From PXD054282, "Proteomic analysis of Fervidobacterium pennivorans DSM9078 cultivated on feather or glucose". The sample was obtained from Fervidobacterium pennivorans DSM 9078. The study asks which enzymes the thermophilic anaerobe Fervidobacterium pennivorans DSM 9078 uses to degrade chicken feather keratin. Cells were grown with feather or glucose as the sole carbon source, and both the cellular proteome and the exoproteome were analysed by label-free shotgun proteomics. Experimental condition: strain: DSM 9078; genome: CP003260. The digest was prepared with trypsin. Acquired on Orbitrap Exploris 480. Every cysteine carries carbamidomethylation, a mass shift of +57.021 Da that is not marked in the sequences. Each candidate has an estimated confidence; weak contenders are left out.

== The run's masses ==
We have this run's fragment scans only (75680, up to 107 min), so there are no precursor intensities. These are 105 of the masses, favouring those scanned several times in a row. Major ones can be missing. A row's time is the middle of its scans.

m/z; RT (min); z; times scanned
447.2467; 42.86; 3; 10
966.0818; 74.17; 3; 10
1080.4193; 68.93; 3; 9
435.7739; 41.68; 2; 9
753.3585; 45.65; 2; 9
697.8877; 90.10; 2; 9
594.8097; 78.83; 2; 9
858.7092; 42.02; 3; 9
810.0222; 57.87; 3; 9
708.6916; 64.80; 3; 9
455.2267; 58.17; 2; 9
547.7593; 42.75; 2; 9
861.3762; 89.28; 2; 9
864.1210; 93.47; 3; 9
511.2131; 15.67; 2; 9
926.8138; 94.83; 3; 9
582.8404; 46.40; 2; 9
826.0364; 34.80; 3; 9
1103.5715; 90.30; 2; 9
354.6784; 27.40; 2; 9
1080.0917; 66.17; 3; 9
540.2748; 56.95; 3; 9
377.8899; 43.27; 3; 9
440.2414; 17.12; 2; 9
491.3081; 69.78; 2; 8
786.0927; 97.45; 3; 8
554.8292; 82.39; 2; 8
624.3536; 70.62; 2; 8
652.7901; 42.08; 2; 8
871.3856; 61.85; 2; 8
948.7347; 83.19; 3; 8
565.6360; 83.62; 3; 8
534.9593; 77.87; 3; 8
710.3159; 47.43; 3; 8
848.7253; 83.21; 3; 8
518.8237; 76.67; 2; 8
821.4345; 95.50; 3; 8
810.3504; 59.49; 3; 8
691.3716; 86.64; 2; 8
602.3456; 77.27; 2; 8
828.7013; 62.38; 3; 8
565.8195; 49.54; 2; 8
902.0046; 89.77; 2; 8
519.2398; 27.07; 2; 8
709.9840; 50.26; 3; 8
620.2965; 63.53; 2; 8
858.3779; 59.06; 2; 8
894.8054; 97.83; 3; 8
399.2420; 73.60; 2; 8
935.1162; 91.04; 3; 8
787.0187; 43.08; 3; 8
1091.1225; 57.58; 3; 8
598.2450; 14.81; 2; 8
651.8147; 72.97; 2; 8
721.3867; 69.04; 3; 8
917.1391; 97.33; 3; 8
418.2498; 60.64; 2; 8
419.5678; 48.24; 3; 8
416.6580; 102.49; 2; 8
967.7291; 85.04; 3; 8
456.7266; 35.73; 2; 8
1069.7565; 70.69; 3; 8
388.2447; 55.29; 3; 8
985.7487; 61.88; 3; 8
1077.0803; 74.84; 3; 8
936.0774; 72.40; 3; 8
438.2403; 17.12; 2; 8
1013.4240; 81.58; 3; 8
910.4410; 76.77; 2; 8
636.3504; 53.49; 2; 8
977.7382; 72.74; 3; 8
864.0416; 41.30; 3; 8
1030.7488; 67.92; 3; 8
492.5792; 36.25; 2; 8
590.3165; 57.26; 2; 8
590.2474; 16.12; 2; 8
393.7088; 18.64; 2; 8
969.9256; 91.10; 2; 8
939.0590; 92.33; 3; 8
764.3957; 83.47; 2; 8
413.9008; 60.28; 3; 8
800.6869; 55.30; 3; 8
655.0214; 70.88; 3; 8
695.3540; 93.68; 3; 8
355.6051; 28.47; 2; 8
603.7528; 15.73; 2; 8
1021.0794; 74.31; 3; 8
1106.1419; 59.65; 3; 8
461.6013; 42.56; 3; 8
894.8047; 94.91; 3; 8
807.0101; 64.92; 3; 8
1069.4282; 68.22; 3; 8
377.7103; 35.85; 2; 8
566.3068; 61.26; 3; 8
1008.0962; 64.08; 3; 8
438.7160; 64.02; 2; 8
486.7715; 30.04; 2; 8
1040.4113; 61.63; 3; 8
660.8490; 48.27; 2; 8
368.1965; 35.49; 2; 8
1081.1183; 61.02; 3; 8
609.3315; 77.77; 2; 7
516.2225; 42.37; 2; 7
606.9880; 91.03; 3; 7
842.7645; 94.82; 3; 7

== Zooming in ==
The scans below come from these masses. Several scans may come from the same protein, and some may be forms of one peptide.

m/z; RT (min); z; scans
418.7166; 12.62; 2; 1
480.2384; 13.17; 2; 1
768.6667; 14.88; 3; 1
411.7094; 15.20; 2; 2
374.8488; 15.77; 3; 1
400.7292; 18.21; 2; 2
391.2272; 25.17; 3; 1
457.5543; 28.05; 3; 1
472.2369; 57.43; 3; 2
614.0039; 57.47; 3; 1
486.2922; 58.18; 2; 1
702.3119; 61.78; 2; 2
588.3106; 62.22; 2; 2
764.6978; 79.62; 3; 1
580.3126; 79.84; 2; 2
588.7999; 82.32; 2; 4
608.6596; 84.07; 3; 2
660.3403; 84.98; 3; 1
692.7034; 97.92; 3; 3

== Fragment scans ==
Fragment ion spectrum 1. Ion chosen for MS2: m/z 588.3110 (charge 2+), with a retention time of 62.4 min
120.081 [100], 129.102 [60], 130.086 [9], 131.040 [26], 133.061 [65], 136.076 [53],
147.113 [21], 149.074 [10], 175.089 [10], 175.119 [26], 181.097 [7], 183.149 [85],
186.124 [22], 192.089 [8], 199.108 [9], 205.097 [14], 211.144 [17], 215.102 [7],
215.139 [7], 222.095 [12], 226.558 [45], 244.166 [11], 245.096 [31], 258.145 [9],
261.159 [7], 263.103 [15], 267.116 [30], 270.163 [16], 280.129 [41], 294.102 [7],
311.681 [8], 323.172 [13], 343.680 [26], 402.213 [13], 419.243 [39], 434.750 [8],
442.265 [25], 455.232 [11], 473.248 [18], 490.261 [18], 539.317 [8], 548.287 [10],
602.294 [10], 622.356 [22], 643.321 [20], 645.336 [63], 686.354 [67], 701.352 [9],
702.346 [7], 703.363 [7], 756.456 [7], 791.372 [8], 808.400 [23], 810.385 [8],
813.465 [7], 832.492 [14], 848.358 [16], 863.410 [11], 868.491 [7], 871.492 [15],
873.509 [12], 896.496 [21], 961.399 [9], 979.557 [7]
Peptide call: KAELPM[+15.9949]PIFN
Confidence: 98%
Protein: ABC-type dipeptide transport system, periplasmic component (Ferpe_2007, H9UEW1)
Fragment annotation: 120.081 imm. F | 686.354 b6 | 133.061 y1 | 280.129 y2 | 343.680 b6^2+ | 442.265 b4 | 622.356 b6-64 | 896.496 b8 | 490.261 y4 | 270.163 b5^2+ | 263.103 y2-17 | 832.492 b8-64 | 455.232 LPM[+15.9949]P internal | 539.317 b5 | 868.491 a8 | 979.557 b9-64 | 261.159 b5-18^2+

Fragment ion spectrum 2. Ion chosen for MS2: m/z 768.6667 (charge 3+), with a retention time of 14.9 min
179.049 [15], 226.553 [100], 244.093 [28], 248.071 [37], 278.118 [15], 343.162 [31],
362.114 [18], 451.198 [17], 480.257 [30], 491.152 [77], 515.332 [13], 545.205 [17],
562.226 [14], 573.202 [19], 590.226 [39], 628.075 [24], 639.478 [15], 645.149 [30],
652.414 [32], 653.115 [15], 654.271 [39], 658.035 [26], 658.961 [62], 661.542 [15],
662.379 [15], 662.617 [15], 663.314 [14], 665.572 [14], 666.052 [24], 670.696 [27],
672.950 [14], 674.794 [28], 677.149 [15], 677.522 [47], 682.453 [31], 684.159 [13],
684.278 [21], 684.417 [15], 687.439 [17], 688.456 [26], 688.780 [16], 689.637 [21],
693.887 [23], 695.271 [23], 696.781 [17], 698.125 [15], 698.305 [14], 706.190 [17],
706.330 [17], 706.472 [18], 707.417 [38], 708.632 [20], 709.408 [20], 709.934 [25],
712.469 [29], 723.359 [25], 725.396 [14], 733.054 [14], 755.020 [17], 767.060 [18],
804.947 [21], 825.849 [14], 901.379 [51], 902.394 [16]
Peptide call: WATHGTPNDTNAHPHTDCSGK
Confidence: 60%
Protein: Glutamine--fructose-6-phosphate aminotransferase [isomerizing] (glmS, H9UCB6), if the peptide is right
Fragment annotation: 901.379 y8 | 654.271 y12-17^2+ | 451.198 y4 | 825.849 y15^2+

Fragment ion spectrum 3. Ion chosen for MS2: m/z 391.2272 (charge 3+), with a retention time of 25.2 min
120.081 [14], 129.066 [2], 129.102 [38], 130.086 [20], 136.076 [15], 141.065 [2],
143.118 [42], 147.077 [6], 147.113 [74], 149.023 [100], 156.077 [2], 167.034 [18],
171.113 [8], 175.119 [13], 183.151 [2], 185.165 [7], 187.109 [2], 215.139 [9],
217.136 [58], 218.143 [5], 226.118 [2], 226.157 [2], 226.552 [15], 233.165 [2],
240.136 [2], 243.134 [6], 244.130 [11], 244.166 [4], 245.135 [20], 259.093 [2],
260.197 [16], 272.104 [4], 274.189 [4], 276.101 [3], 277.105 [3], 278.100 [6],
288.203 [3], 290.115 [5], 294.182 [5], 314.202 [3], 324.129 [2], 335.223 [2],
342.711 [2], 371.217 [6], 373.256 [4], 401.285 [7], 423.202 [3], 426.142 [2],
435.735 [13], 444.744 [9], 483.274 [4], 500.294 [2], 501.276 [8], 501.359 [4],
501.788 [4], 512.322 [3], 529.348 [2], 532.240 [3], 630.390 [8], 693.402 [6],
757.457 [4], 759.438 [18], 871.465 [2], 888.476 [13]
Peptide call: AVIEEEKVVR
Confidence: 99%
Protein: Glutamine--fructose-6-phosphate aminotransferase [isomerizing] (glmS, H9UCB6)
Fragment annotation: 143.118 a2 | 759.438 y6 | 888.476 y7 | 175.119 y1 | 435.735 y7-18^2+ | 444.744 y7^2+ | 501.276 y8^2+ | 171.113 b2 | 630.390 y5 | 371.217 y6-18^2+ | 274.189 y2 | 501.359 y4 | 373.256 y3 | 871.465 y7-17

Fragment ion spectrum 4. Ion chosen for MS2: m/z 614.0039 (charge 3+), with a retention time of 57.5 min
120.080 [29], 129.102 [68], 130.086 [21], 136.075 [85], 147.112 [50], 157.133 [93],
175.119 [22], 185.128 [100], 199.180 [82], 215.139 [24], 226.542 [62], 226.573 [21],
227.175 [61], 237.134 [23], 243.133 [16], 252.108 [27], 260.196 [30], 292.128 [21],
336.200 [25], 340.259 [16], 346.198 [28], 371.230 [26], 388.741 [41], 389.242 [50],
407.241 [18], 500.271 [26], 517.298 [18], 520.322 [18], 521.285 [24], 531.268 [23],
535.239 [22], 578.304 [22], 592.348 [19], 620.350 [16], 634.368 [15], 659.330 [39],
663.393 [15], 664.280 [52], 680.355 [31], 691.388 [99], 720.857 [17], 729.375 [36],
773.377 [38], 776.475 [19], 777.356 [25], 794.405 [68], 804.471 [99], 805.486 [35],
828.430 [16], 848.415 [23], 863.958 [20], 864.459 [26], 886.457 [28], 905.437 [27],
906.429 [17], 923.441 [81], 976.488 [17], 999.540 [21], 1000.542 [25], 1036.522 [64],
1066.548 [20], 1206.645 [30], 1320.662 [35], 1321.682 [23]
Peptide call: IAVVHNGIIENYQELK
Confidence: 99%
Protein: Glutamine--fructose-6-phosphate aminotransferase [isomerizing] (glmS, H9UCB6)
Fragment annotation: 185.128 b2 | 691.388 b7 | 804.471 b8 | 157.133 a2 | 136.075 imm. Y | 923.441 y7 | 794.405 y6 | 129.102 y1-18 | 1036.522 y8 | 147.112 y1 | 389.242 y3 | 729.375 y12^2+ | 1320.662 y11 | 680.355 y5 | 260.196 y2 | 1206.645 y10 | 346.198 b7^2+ | 252.108 HN internal | 905.437 y7-18 | 864.459 y15^2+ 13C | 371.230 y3-18 | 500.271 y4-17 | 336.200 VVH internal | 215.139 IE-28 internal | 237.134 VH internal | 130.086 y1-17 | 292.128 YQ internal | 863.958 y15^2+ | 776.475 a8 | 517.298 y4 | 407.241 AVVH internal | 520.322 b5 | 720.857 y12-17^2+ | 906.429 y7-17 | 243.133 IE internal | 828.430 y14^2+ | 663.393 a7 | 634.368 b6
Likely interfering peptide: IIILNPDNSVK [z=2] - 227.175 b2 | 340.259 b3 | 659.330 y6 | 773.377 y7 | 886.457 y8 | 999.540 y9

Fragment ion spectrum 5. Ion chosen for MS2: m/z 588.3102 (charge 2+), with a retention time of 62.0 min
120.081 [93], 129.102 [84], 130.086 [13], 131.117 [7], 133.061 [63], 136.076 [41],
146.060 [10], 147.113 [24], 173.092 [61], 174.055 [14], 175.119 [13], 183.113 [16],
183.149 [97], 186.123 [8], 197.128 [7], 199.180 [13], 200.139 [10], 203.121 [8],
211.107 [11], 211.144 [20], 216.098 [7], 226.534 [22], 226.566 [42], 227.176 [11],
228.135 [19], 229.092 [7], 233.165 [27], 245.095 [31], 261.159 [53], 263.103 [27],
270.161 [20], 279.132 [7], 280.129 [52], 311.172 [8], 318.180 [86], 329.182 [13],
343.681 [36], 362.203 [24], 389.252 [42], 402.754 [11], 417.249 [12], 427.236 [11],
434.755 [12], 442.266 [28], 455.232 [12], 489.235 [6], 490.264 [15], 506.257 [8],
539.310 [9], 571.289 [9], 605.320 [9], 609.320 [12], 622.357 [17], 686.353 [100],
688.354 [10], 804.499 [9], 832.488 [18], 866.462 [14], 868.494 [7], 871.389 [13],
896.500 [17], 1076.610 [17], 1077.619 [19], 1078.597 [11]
Same precursor as scan 1 and at about the same time. The peaks in common include scan 1's b4, b5^2+, b6, b6^2+, y1, y2 and y4.
Peptide call: KAELPM[+15.9949]PIFN
Confidence: 99%
Protein: ABC-type dipeptide transport system, periplasmic component (Ferpe_2007, H9UEW1)
Fragment annotation: 686.353 b6 | 120.081 imm. F | 133.061 y1 | 261.159 b5-18^2+ | 280.129 y2 | 343.681 b6^2+ | 442.266 b4 | 263.103 y2-17 | 270.161 b5^2+ | 832.488 b8-64 | 622.357 b6-64 | 183.113 b2-17 | 490.264 y4 | 329.182 b3 | 455.232 LPM[+15.9949]P internal | 200.139 b2 | 311.172 b3-18

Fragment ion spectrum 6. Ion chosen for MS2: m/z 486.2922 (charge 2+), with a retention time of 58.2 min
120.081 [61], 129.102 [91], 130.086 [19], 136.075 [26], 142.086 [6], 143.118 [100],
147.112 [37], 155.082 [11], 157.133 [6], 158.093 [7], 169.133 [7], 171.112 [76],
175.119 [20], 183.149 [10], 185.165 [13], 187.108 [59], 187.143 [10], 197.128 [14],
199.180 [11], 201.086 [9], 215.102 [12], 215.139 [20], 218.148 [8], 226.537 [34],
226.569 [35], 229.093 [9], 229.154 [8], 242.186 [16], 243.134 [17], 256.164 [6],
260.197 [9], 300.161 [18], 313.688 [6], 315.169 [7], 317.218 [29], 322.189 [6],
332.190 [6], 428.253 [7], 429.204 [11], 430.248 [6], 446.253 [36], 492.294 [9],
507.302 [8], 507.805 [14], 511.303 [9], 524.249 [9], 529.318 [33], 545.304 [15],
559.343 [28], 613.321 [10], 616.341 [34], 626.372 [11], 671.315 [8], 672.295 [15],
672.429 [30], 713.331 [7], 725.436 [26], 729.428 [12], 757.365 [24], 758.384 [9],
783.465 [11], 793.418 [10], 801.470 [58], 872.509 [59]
Peptide call: VAELIEGLK
Confidence: 99%
Protein: Glutamine--fructose-6-phosphate aminotransferase [isomerizing] (glmS, H9UCB6)
Fragment annotation: 143.118 a2 | 129.102 y1-18 | 171.112 b2 | 872.509 y8 | 801.470 y7 | 147.112 y1 | 672.429 y6 | 317.218 y3 | 559.343 y5 | 130.086 y1-17 | 242.186 y2-18 | 783.465 y7-18 | 260.197 y2 | 428.253 y4-18

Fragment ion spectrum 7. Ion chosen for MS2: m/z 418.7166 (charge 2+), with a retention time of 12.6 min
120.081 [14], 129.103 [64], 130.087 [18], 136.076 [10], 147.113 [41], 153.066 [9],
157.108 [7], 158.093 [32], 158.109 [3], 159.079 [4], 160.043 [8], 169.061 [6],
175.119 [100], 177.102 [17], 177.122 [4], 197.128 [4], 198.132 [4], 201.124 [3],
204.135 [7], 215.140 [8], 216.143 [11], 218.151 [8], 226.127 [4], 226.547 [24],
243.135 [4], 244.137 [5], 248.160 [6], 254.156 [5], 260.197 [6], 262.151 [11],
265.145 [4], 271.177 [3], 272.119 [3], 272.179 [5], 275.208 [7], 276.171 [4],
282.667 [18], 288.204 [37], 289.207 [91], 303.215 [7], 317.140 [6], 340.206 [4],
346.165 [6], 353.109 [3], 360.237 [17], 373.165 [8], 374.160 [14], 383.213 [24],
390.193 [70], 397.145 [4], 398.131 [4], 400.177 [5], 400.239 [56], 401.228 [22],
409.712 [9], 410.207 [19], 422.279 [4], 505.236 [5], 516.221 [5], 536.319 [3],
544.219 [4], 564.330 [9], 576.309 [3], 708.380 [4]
Peptide call: QGDNFKK
Confidence: 95%
Protein: ABC-type dipeptide transport system, periplasmic component (Ferpe_2007, H9UEW1)
Fragment annotation: 129.103 y1-18 | 147.113 y1 | 158.093 a2 | 410.207 prec-17^2+ | 130.087 y1-17 | 120.081 imm. F | 409.712 prec-18^2+ | 275.208 y2 | 169.061 b2-17 | 544.219 b5-18 | 397.145 b4-18 | 398.131 b4-17 | 422.279 y3 | 708.380 y6 | 536.319 y4

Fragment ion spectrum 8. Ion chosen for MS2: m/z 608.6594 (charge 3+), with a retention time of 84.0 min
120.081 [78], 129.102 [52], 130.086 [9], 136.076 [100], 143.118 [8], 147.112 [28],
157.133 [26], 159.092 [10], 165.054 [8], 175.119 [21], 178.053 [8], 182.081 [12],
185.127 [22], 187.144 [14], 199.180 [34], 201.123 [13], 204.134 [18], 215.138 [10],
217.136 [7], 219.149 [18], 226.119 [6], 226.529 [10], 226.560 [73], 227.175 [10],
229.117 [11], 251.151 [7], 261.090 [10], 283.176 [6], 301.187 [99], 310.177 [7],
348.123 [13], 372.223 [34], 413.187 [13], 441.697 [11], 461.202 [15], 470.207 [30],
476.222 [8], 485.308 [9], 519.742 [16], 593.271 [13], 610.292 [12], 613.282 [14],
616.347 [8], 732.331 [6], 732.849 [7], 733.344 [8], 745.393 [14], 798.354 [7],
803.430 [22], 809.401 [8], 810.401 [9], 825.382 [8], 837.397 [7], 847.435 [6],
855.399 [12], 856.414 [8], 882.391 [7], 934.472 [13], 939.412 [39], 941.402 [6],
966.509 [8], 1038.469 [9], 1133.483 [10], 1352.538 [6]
Peptide call: IAEM[+15.9949]IKTYLEMIAPGK
Confidence: 99%
Protein: ABC-type dipeptide transport system, periplasmic component (Ferpe_2007, H9UEW1)
Fragment annotation: 136.076 imm. Y | 301.187 y3 | 129.102 y1-18 | 372.223 y4 | 147.112 y1 | 157.133 a2 | 185.127 b2 | 803.430 b7 | 204.134 y2 | 461.202 b4 | 745.393 y7 | 348.123 AEM[+15.9949] internal | 130.086 y1-17 | 485.308 y5 | 966.509 b8 | 616.347 y6 | 283.176 y3-18 | 226.119 APG internal | 847.435 y15-17^2+

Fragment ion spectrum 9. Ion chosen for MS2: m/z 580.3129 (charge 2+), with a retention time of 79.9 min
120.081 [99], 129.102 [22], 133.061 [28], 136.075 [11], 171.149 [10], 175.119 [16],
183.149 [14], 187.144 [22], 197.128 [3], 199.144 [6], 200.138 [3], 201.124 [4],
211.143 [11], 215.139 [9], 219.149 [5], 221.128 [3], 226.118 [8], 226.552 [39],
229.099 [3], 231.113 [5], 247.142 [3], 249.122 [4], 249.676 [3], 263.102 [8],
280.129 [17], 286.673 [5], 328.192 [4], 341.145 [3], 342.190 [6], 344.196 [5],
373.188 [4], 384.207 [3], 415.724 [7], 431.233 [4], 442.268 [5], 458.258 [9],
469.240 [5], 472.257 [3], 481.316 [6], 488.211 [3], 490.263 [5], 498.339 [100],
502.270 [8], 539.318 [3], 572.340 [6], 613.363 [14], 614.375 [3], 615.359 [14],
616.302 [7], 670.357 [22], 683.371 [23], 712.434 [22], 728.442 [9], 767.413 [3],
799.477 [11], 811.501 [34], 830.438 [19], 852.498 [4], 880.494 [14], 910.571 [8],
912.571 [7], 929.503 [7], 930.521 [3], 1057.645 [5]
Relative to scan 5, the neutral mass is about 15.99 Da lighter. The peaks in common include that scan's b2, b4, y1, y2 and y4. Moved by the same mass: that scan's b6 to 670.357.
Peptide call: KAELPMPIFN
Confidence: 99%
Protein: ABC-type dipeptide transport system, periplasmic component (Ferpe_2007, H9UEW1)
Fragment annotation: 120.081 imm. F | 133.061 y1 | 670.357 b6 | 280.129 y2 | 880.494 b8 | 263.102 y2-17 | 442.268 b4 | 490.263 y4 | 852.498 a8 | 767.413 b7 | 539.318 b5 | 200.138 b2 | 472.257 y4-18 | 384.207 b7^2+

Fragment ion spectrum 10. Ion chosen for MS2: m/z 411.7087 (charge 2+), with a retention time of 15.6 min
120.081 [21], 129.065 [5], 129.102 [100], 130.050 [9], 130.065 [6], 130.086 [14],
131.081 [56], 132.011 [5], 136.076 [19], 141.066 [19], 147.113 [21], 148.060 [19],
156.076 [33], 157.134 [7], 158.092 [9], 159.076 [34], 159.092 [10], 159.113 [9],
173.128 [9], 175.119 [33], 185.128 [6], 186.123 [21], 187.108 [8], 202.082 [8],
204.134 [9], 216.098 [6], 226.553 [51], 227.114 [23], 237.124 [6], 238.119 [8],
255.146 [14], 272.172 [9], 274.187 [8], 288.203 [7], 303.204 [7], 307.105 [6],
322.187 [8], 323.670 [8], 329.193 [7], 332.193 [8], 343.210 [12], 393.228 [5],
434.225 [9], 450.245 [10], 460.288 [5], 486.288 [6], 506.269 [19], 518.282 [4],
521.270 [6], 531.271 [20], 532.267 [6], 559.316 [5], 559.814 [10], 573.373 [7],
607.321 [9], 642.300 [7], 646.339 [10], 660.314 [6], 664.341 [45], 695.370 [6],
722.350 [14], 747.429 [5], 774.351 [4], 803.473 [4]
Peptide call: SAGTYAPR
Confidence: 99%
Protein: ABC-type dipeptide transport system, periplasmic component (Ferpe_2007, H9UEW1)
Fragment annotation: 131.081 a2 | 664.341 y6 | 159.076 b2 | 175.119 y1 | 141.066 b2-18 | 506.269 y4 | 136.076 imm. Y | 255.146 y2-17 | 343.210 y3 | 646.339 y6-18 | 158.092 y1-17 | 607.321 y5 | 272.172 y2 | 323.670 y6-18^2+ | 216.098 b3

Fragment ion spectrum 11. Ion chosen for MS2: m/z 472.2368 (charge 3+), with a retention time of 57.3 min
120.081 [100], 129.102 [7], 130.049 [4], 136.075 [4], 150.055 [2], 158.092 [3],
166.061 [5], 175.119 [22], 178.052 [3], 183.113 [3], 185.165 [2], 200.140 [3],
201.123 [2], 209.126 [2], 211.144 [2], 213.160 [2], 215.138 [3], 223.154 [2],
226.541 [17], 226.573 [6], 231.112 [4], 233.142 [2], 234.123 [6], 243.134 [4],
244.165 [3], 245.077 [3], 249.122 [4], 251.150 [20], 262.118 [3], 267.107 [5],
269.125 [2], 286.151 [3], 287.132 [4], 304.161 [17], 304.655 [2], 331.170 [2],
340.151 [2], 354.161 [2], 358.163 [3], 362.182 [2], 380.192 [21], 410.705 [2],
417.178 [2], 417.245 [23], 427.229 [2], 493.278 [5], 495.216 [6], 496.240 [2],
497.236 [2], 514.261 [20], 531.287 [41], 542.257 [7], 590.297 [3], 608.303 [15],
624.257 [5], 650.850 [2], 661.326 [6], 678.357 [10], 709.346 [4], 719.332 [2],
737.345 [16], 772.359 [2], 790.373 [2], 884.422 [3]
Peptide call: LHELDEFNLER
Confidence: 99%
Protein: Glutamine--fructose-6-phosphate aminotransferase [isomerizing] (glmS, H9UCB6)
Fragment annotation: 120.081 imm. F | 531.287 y4 | 417.245 y3 | 175.119 y1 | 380.192 b3 | 251.150 b2 | 514.261 y4-17 | 304.161 y2 | 737.345 b6 | 608.303 b5 | 678.357 y5 | 495.216 HELD internal | 661.326 y5-17 | 234.123 FN-28 internal | 267.107 HE internal | 493.278 b4 | 287.132 y2-17 | 709.346 a6 | 243.134 EL internal | 286.151 y2-18 | 590.297 b5-18 | 262.118 FN internal | 215.138 EL-28 internal | 245.077 DE internal | 158.092 y1-17 | 358.163 ELD internal | 719.332 b6-18 | 362.182 b3-18 | 340.151 ELD-18 internal | 223.154 a2 | 233.142 b2-18 | 790.373 y6-17 | 331.170 y5-17^2+ | 304.655 b5^2+ | 209.126 y3^2+

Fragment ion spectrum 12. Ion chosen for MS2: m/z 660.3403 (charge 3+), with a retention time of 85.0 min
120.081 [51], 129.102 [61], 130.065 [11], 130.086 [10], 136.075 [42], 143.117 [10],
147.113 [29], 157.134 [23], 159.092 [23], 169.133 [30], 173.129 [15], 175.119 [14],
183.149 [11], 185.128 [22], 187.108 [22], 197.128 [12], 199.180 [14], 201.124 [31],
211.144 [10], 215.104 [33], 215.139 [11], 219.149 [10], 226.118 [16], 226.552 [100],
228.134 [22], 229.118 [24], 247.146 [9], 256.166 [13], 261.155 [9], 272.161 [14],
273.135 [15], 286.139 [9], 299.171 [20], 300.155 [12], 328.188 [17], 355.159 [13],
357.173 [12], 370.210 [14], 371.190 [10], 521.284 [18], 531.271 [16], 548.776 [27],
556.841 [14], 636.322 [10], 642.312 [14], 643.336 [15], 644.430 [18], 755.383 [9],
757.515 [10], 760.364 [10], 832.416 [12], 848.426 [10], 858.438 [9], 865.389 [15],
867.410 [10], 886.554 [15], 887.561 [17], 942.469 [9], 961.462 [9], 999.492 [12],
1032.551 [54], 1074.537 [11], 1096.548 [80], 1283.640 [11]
Peptide call: VDIAALNWPSYLDAM[+15.9949]RK
Confidence: 99%
Protein: ABC-type dipeptide transport system, periplasmic component (Ferpe_2007, H9UEW1)
Fragment annotation: 1096.548 y9 | 129.102 y1-18 | 1032.551 y9-64 | 136.075 imm. Y | 215.104 b2 | 147.113 y1 | 548.776 y9^2+ | 159.092 imm. W | 187.108 a2 | 299.171 ALN internal | 521.284 y4 | 328.188 b3 | 370.210 AALN internal | 256.166 IAA internal | 300.155 DIA internal | 999.492 y8 | 636.322 y5 | 130.086 y1-17 | 755.383 y12^2+

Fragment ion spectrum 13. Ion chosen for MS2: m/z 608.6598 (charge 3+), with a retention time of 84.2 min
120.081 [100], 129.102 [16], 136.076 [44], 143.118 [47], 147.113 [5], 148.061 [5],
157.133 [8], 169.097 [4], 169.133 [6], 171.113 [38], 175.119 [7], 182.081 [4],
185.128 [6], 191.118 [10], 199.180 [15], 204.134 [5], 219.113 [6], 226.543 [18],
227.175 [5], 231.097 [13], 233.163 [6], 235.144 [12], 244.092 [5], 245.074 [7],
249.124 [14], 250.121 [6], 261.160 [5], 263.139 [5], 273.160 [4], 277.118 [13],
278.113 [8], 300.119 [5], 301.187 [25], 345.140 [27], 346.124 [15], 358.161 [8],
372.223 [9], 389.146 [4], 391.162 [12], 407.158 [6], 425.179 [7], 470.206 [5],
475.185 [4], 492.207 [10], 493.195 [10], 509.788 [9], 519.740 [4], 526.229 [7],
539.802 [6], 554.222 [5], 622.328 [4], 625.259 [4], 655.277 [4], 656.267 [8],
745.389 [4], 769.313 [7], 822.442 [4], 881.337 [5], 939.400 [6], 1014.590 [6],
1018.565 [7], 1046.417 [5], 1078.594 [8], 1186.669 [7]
The same precursor as scan 8 and at about the same time. The peaks in common include scan 8's b2, y1, y2, y3, y4 and y7.
Peptide call: IAEM[+15.9949]IKTYLEMIAPGK
Confidence: 85%
Protein: ABC-type dipeptide transport system, periplasmic component (Ferpe_2007, H9UEW1)
Fragment annotation: 136.076 imm. Y | 301.187 y3 | 129.102 y1-18 | 372.223 y4 | 157.133 a2 | 185.128 b2 | 147.113 y1 | 204.134 y2 | 745.389 y7

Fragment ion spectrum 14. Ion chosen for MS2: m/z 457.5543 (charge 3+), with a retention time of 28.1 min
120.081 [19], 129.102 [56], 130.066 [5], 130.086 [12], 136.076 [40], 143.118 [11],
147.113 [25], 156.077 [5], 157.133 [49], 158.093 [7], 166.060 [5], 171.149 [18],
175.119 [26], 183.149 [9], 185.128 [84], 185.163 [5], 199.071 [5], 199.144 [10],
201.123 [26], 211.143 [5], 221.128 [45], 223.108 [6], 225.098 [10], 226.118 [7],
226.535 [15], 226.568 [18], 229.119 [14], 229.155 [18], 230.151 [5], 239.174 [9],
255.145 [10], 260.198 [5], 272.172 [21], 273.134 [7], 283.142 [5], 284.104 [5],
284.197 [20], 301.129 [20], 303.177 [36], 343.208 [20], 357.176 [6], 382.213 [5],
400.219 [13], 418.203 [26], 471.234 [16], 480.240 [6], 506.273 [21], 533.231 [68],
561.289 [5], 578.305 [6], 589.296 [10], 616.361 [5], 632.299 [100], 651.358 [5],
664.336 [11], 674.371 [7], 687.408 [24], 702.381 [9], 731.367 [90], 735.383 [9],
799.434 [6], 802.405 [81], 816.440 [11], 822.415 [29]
Compared with scan 10, the neutral mass is about 548.24 Da heavier. The peaks in common include scan 10's y1, y2, y3, y4 and y6.
Peptide call: TFYHSAGTYAPR
Confidence: 99%
Protein: ABC-type dipeptide transport system, periplasmic component (Ferpe_2007, H9UEW1)
Fragment annotation: 221.128 a2 | 136.076 imm. Y | 822.415 y8 | 175.119 y1 | 272.172 y2 | 506.273 y4 | 343.208 y3 | 120.081 imm. F | 471.234 y9-18^2+ | 664.336 y6 | 255.145 y2-17 | 735.383 y7 | 158.093 y1-17 | 480.240 y9^2+

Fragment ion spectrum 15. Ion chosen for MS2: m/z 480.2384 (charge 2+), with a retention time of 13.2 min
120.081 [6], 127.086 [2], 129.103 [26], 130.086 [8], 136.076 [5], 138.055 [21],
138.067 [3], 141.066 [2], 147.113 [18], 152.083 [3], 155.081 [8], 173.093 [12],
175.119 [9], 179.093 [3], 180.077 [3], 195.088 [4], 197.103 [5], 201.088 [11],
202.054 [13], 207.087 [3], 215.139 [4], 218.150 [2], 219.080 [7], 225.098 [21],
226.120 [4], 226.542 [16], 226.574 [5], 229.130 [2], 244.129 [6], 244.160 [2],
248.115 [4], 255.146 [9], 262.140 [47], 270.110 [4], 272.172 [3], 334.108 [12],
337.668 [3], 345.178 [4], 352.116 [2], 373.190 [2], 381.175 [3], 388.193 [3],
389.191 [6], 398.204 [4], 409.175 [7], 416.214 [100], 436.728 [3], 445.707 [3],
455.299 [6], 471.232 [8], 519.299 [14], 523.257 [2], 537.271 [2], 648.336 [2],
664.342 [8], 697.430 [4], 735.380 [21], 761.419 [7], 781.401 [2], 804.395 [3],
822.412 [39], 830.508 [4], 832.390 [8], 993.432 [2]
Relative to scan 10, the neutral mass is about 137.06 Da heavier. Recurring here: that scan's y1, y2 and y6.
Peptide call: HSAGTYAPR
Confidence: 99%
Protein: ABC-type dipeptide transport system, periplasmic component (Ferpe_2007, H9UEW1)
Fragment annotation: 822.412 y8 | 735.380 y7 | 225.098 b2 | 175.119 y1 | 255.146 y2-17 | 471.232 prec-18^2+ | 664.342 y6 | 197.103 a2 | 136.076 imm. Y | 804.395 y8-18 | 272.172 y2 | 207.087 b2-18

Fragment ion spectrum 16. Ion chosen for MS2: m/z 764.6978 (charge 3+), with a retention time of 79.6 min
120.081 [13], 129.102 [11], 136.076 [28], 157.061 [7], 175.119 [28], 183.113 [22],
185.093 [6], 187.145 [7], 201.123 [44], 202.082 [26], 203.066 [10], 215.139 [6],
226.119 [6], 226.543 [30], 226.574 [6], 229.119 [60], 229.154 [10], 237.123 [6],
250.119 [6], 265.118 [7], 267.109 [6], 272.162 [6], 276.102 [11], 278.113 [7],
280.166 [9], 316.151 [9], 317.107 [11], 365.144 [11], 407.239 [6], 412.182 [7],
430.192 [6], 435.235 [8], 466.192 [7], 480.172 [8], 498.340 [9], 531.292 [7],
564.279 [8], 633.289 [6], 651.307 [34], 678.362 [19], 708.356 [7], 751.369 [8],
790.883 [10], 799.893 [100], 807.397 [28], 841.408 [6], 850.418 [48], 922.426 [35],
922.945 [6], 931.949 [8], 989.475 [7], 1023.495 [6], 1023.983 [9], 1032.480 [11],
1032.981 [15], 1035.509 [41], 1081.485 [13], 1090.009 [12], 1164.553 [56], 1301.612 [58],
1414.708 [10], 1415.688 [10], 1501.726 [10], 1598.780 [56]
Against scan 11, the neutral mass is about 877.38 Da heavier. Shared peaks include that scan's y1, y4 and y5.
Peptide call: IDSNYTPSLHELDEFNLER
Confidence: 99%
Protein: Glutamine--fructose-6-phosphate aminotransferase [isomerizing] (glmS, H9UCB6)
Fragment annotation: 799.893 y13^2+ | 229.119 b2 | 1301.612 y10 | 1164.553 y9 | 1598.780 y13 | 850.418 y14^2+ | 201.123 a2 | 1035.509 y8 | 922.426 y7 | 651.307 y10^2+ | 807.397 y6 | 175.119 y1 | 136.076 imm. Y | 202.082 SN internal | 678.362 y5 | 1032.981 y17^2+ 13C | 120.081 imm. F | 1081.485 y18-17^2+ | 1090.009 y18^2+ | 365.144 SNY internal | 317.107 DSN internal | 1032.480 y17^2+ | 1414.708 y11 | 203.066 DS internal | 790.883 y13-18^2+ | 1501.726 y12 | 1023.983 y17-17^2+ | 316.151 b3 | 564.279 PSLHE internal | 435.235 PSLH internal | 751.369 y12^2+ | 931.949 y15^2+ | 480.172 DSNY internal | 265.118 YT internal | 278.113 NY internal | 466.192 SNYT internal | 412.182 b4-18 | 531.292 y4 | 841.408 y14-18^2+ | 237.123 YT-28 internal | 250.119 NY-28 internal | 267.109 HE internal | 185.093 PS internal | 922.945 y15-18^2+ | 430.192 b4

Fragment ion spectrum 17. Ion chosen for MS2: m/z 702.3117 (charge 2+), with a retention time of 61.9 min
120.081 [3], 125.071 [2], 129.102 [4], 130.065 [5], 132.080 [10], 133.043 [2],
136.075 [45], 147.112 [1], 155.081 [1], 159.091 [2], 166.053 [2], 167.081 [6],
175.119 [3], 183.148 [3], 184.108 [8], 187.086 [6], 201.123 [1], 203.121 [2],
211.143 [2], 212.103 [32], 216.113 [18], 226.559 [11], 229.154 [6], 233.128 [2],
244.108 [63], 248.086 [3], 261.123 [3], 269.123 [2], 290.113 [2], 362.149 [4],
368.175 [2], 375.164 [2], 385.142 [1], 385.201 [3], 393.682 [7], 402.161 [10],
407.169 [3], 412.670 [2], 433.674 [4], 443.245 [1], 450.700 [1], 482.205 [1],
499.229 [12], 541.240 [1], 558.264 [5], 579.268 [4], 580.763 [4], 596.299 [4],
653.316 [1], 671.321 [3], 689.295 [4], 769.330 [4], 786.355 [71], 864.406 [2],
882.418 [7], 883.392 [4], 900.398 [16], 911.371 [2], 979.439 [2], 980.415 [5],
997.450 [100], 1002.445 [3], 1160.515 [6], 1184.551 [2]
Peptide call: GWYPNPMRPGND
Confidence: 99%
Protein: ABC-type dipeptide transport system, periplasmic component (Ferpe_2007, H9UEW1)
Fragment annotation: 997.450 y9 | 786.355 y7 | 244.108 b2 | 136.075 imm. Y | 212.103 PN internal | 216.113 a2 | 900.398 y8 | 499.229 y9^2+ | 402.161 y4 | 184.108 PN-28 internal | 393.682 y7^2+ | 1160.515 y10 | 980.415 y9-17 | 558.264 y5 | 580.763 y10^2+ | 596.299 PNPMR internal | 689.295 y6 | 769.330 y7-17 | 261.123 YP internal | 248.086 y2 | 385.201 PMR internal | 407.169 b3 | 979.439 y9-18 | 159.091 imm. W | 233.128 YP-28 internal | 375.164 YPN internal | 269.123 PGN internal | 653.316 PMRPGN internal | 450.700 y8^2+ | 541.240 y5-17 | 155.081 PG internal

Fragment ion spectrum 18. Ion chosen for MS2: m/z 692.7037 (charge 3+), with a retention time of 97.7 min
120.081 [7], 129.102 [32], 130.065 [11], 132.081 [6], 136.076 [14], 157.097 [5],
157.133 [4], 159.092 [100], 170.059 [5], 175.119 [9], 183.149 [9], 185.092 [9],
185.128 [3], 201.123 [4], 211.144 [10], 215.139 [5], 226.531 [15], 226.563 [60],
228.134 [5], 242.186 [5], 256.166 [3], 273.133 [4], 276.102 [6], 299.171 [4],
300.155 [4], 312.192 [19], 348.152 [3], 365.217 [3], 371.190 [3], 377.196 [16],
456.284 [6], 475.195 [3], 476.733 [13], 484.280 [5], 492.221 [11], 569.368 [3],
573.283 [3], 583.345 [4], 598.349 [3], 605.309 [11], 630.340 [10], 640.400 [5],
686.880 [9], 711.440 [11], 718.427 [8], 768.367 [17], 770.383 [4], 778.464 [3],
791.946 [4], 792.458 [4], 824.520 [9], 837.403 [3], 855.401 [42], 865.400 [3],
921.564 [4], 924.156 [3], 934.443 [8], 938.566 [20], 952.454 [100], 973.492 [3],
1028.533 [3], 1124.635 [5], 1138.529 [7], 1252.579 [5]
Peptide call: IKVDIAALNWPSYLDAMR
Confidence: 99%
Protein: ABC-type dipeptide transport system, periplasmic component (Ferpe_2007, H9UEW1)
Fragment annotation: 159.092 imm. W | 952.454 y8 | 855.401 y7 | 938.566 b9 | 312.192 b6-17^2+ | 768.367 y6 | 377.196 y3 | 136.076 imm. Y | 476.733 y8^2+ | 492.221 y4 | 605.309 y5 | 711.440 b7 | 824.520 b8 | 175.119 y1 | 185.092 PS internal | 934.443 y8-18 | 1138.529 y9 | 456.284 b4 | 640.400 b6 | 242.186 b2 | 1252.579 y10 | 1124.635 b10 | 228.134 LN internal | 157.097 PS-28 internal | 299.171 ALN internal | 157.133 IA-28 internal | 300.155 DIA internal | 837.403 y7-18 | 371.190 DIAA internal | 185.128 IA internal | 569.368 b5 | 256.166 IAA internal | 973.492 y17-17^2+ | 475.195 y4-17 | 348.152 PSY internal

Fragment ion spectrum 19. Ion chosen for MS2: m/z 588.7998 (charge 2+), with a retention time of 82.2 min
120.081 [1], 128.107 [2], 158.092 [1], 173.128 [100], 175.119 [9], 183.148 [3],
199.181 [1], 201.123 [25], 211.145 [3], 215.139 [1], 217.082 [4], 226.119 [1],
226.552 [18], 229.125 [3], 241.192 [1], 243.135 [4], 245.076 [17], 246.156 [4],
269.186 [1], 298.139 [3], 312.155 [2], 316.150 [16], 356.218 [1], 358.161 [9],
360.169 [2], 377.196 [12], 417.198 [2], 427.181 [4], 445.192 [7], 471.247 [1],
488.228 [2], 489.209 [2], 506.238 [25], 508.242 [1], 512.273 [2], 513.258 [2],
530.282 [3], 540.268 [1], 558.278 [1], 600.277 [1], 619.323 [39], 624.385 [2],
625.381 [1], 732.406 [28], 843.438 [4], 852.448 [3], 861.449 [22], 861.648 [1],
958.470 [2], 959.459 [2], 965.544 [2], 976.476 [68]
Peptide call: SLDELIEMAR
Confidence: 99%
Protein: ABC-type dipeptide transport system, periplasmic component (Ferpe_2007, H9UEW1)
Fragment annotation: 173.128 a2 | 976.476 y8 | 619.323 y5 | 732.406 y6 | 506.238 y4 | 201.123 b2 | 861.449 y7 | 245.076 DE internal | 316.150 b3 | 377.196 y3 | 358.161 LDE internal | 175.119 y1 | 445.192 b4 | 246.156 y2 | 427.181 b4-18 | 843.438 y7-18 | 243.135 EL internal | 217.082 DE-28 internal | 530.282 a5 | 298.139 b3-18 | 958.470 y8-18 | 360.169 y3-17 | 417.198 a4 | 488.228 y4-18 | 489.209 y4-17 | 540.268 b5-18 | 471.247 LDEL internal | 356.218 ELI internal | 158.092 y1-17 | 558.278 b5 | 215.139 EL-28 internal

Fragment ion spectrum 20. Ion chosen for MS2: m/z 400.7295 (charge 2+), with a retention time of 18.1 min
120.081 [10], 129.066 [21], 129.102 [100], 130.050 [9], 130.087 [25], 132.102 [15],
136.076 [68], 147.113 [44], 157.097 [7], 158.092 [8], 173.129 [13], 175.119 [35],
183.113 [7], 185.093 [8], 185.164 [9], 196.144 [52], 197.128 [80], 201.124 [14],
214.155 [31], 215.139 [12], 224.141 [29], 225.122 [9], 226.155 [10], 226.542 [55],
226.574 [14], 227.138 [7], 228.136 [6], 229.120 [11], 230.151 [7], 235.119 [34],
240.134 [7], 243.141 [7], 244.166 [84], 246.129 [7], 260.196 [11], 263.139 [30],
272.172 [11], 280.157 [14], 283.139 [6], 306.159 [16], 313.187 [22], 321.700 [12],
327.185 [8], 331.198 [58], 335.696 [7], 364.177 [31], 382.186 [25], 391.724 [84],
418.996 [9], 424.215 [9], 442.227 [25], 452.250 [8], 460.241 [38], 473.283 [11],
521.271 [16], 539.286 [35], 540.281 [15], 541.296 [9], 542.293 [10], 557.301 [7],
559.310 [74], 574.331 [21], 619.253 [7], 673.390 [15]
Peptide call: QIVESPK
Confidence: 99%
Protein: Glutamine--fructose-6-phosphate aminotransferase [isomerizing] (glmS, H9UCB6)
Fragment annotation: 129.102 y1-18 | 244.166 y2 | 391.724 prec-18^2+ | 559.310 y5 | 331.198 y3 | 147.113 y1 | 460.241 y4 | 539.286 b5-18 | 214.155 a2 | 224.141 b2-18 | 130.087 y1-17 | 442.227 y4-18 | 313.187 y3-18 | 201.124 VE-28 internal | 280.157 y5^2+ | 229.120 VE internal | 226.155 y2-18 | 541.296 y5-18 | 225.122 b2-17 | 185.093 SP internal | 452.250 b4-18 | 227.138 y2-17 | 157.097 SP-28 internal

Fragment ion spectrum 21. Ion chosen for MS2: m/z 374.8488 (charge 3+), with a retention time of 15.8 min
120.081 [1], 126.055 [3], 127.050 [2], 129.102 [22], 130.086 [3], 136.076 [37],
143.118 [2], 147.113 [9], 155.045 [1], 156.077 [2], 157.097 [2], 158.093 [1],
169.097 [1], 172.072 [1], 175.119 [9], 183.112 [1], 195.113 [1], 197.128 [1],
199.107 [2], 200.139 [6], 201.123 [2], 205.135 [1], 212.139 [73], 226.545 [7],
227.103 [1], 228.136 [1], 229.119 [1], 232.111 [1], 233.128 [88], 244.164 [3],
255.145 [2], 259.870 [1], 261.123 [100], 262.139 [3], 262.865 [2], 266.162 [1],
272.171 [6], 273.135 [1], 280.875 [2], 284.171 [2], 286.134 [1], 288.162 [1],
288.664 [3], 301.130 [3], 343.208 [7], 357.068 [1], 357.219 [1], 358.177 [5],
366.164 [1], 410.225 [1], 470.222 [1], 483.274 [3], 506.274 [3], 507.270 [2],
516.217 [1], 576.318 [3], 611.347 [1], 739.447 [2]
Compared with scan 14, the neutral mass is about 248.12 Da lighter. Recurring here: that scan's y1, y2, y3 and y4.
Peptide call: YHSAGTYAPR
Confidence: 80%
Protein: ABC-type dipeptide transport system, periplasmic component (Ferpe_2007, H9UEW1), if the peptide is right
Fragment annotation: 136.076 imm. Y | 175.119 y1 | 343.208 y3 | 272.171 y2 | 506.274 y4 | 301.130 b2 | 255.145 y2-17 | 516.217 b5 | 158.093 y1-17 | 273.135 a2

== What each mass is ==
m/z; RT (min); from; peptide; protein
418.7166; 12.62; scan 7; QGDNFKK; ABC-type dipeptide transport system, periplasmic component (H9UEW1)
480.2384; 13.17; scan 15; HSAGTYAPR; ABC-type dipeptide transport system, periplasmic component (H9UEW1)
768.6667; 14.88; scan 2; WATHGTPNDTNAHPHTDCSGK (uncertain); glmS, if the peptide is right
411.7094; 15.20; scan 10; SAGTYAPR; ABC-type dipeptide transport system, periplasmic component (H9UEW1)
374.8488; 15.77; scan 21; YHSAGTYAPR (uncertain); ABC-type dipeptide transport system, periplasmic component (H9UEW1), if the peptide is right
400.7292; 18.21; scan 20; QIVESPK; glmS
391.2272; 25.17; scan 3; AVIEEEKVVR; glmS
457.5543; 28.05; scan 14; TFYHSAGTYAPR; ABC-type dipeptide transport system, periplasmic component (H9UEW1)
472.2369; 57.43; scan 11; LHELDEFNLER; glmS
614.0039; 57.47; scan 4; IAVVHNGIIENYQELK; glmS
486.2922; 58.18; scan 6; VAELIEGLK; glmS
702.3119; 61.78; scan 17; GWYPNPMRPGND; ABC-type dipeptide transport system, periplasmic component (H9UEW1)
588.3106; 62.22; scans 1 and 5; KAELPM[+15.9949]PIFN; ABC-type dipeptide transport system, periplasmic component (H9UEW1)
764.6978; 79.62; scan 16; IDSNYTPSLHELDEFNLER; glmS
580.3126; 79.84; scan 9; KAELPMPIFN; ABC-type dipeptide transport system, periplasmic component (H9UEW1)
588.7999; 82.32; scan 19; SLDELIEMAR; ABC-type dipeptide transport system, periplasmic component (H9UEW1)
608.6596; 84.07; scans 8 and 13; IAEM[+15.9949]IKTYLEMIAPGK; ABC-type dipeptide transport system, periplasmic component (H9UEW1)
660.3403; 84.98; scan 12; VDIAALNWPSYLDAM[+15.9949]RK; ABC-type dipeptide transport system, periplasmic component (H9UEW1)
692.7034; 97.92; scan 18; IKVDIAALNWPSYLDAMR; ABC-type dipeptide transport system, periplasmic component (H9UEW1)

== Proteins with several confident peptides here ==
- Scans 1, 5, 7, 8, 9, 10, 12, 13, 14, 15, 17, 18 and 19: 10 peptides of ABC-type dipeptide transport system, periplasmic component (Ferpe_2007, H9UEW1). These scans cover residues 456-499, 513-531, 544-553 and 596-607 of its 615 residues. Scan 21 may belong here too.
- Scans 3, 4, 6, 11, 16 and 20: 6 peptides of Glutamine--fructose-6-phosphate aminotransferase [isomerizing] (glmS, H9UCB6). These scans cover residues 14-22, 56-65, 94-109, 270-288 and 432-438 of its 603 residues. Scan 2 may belong here too.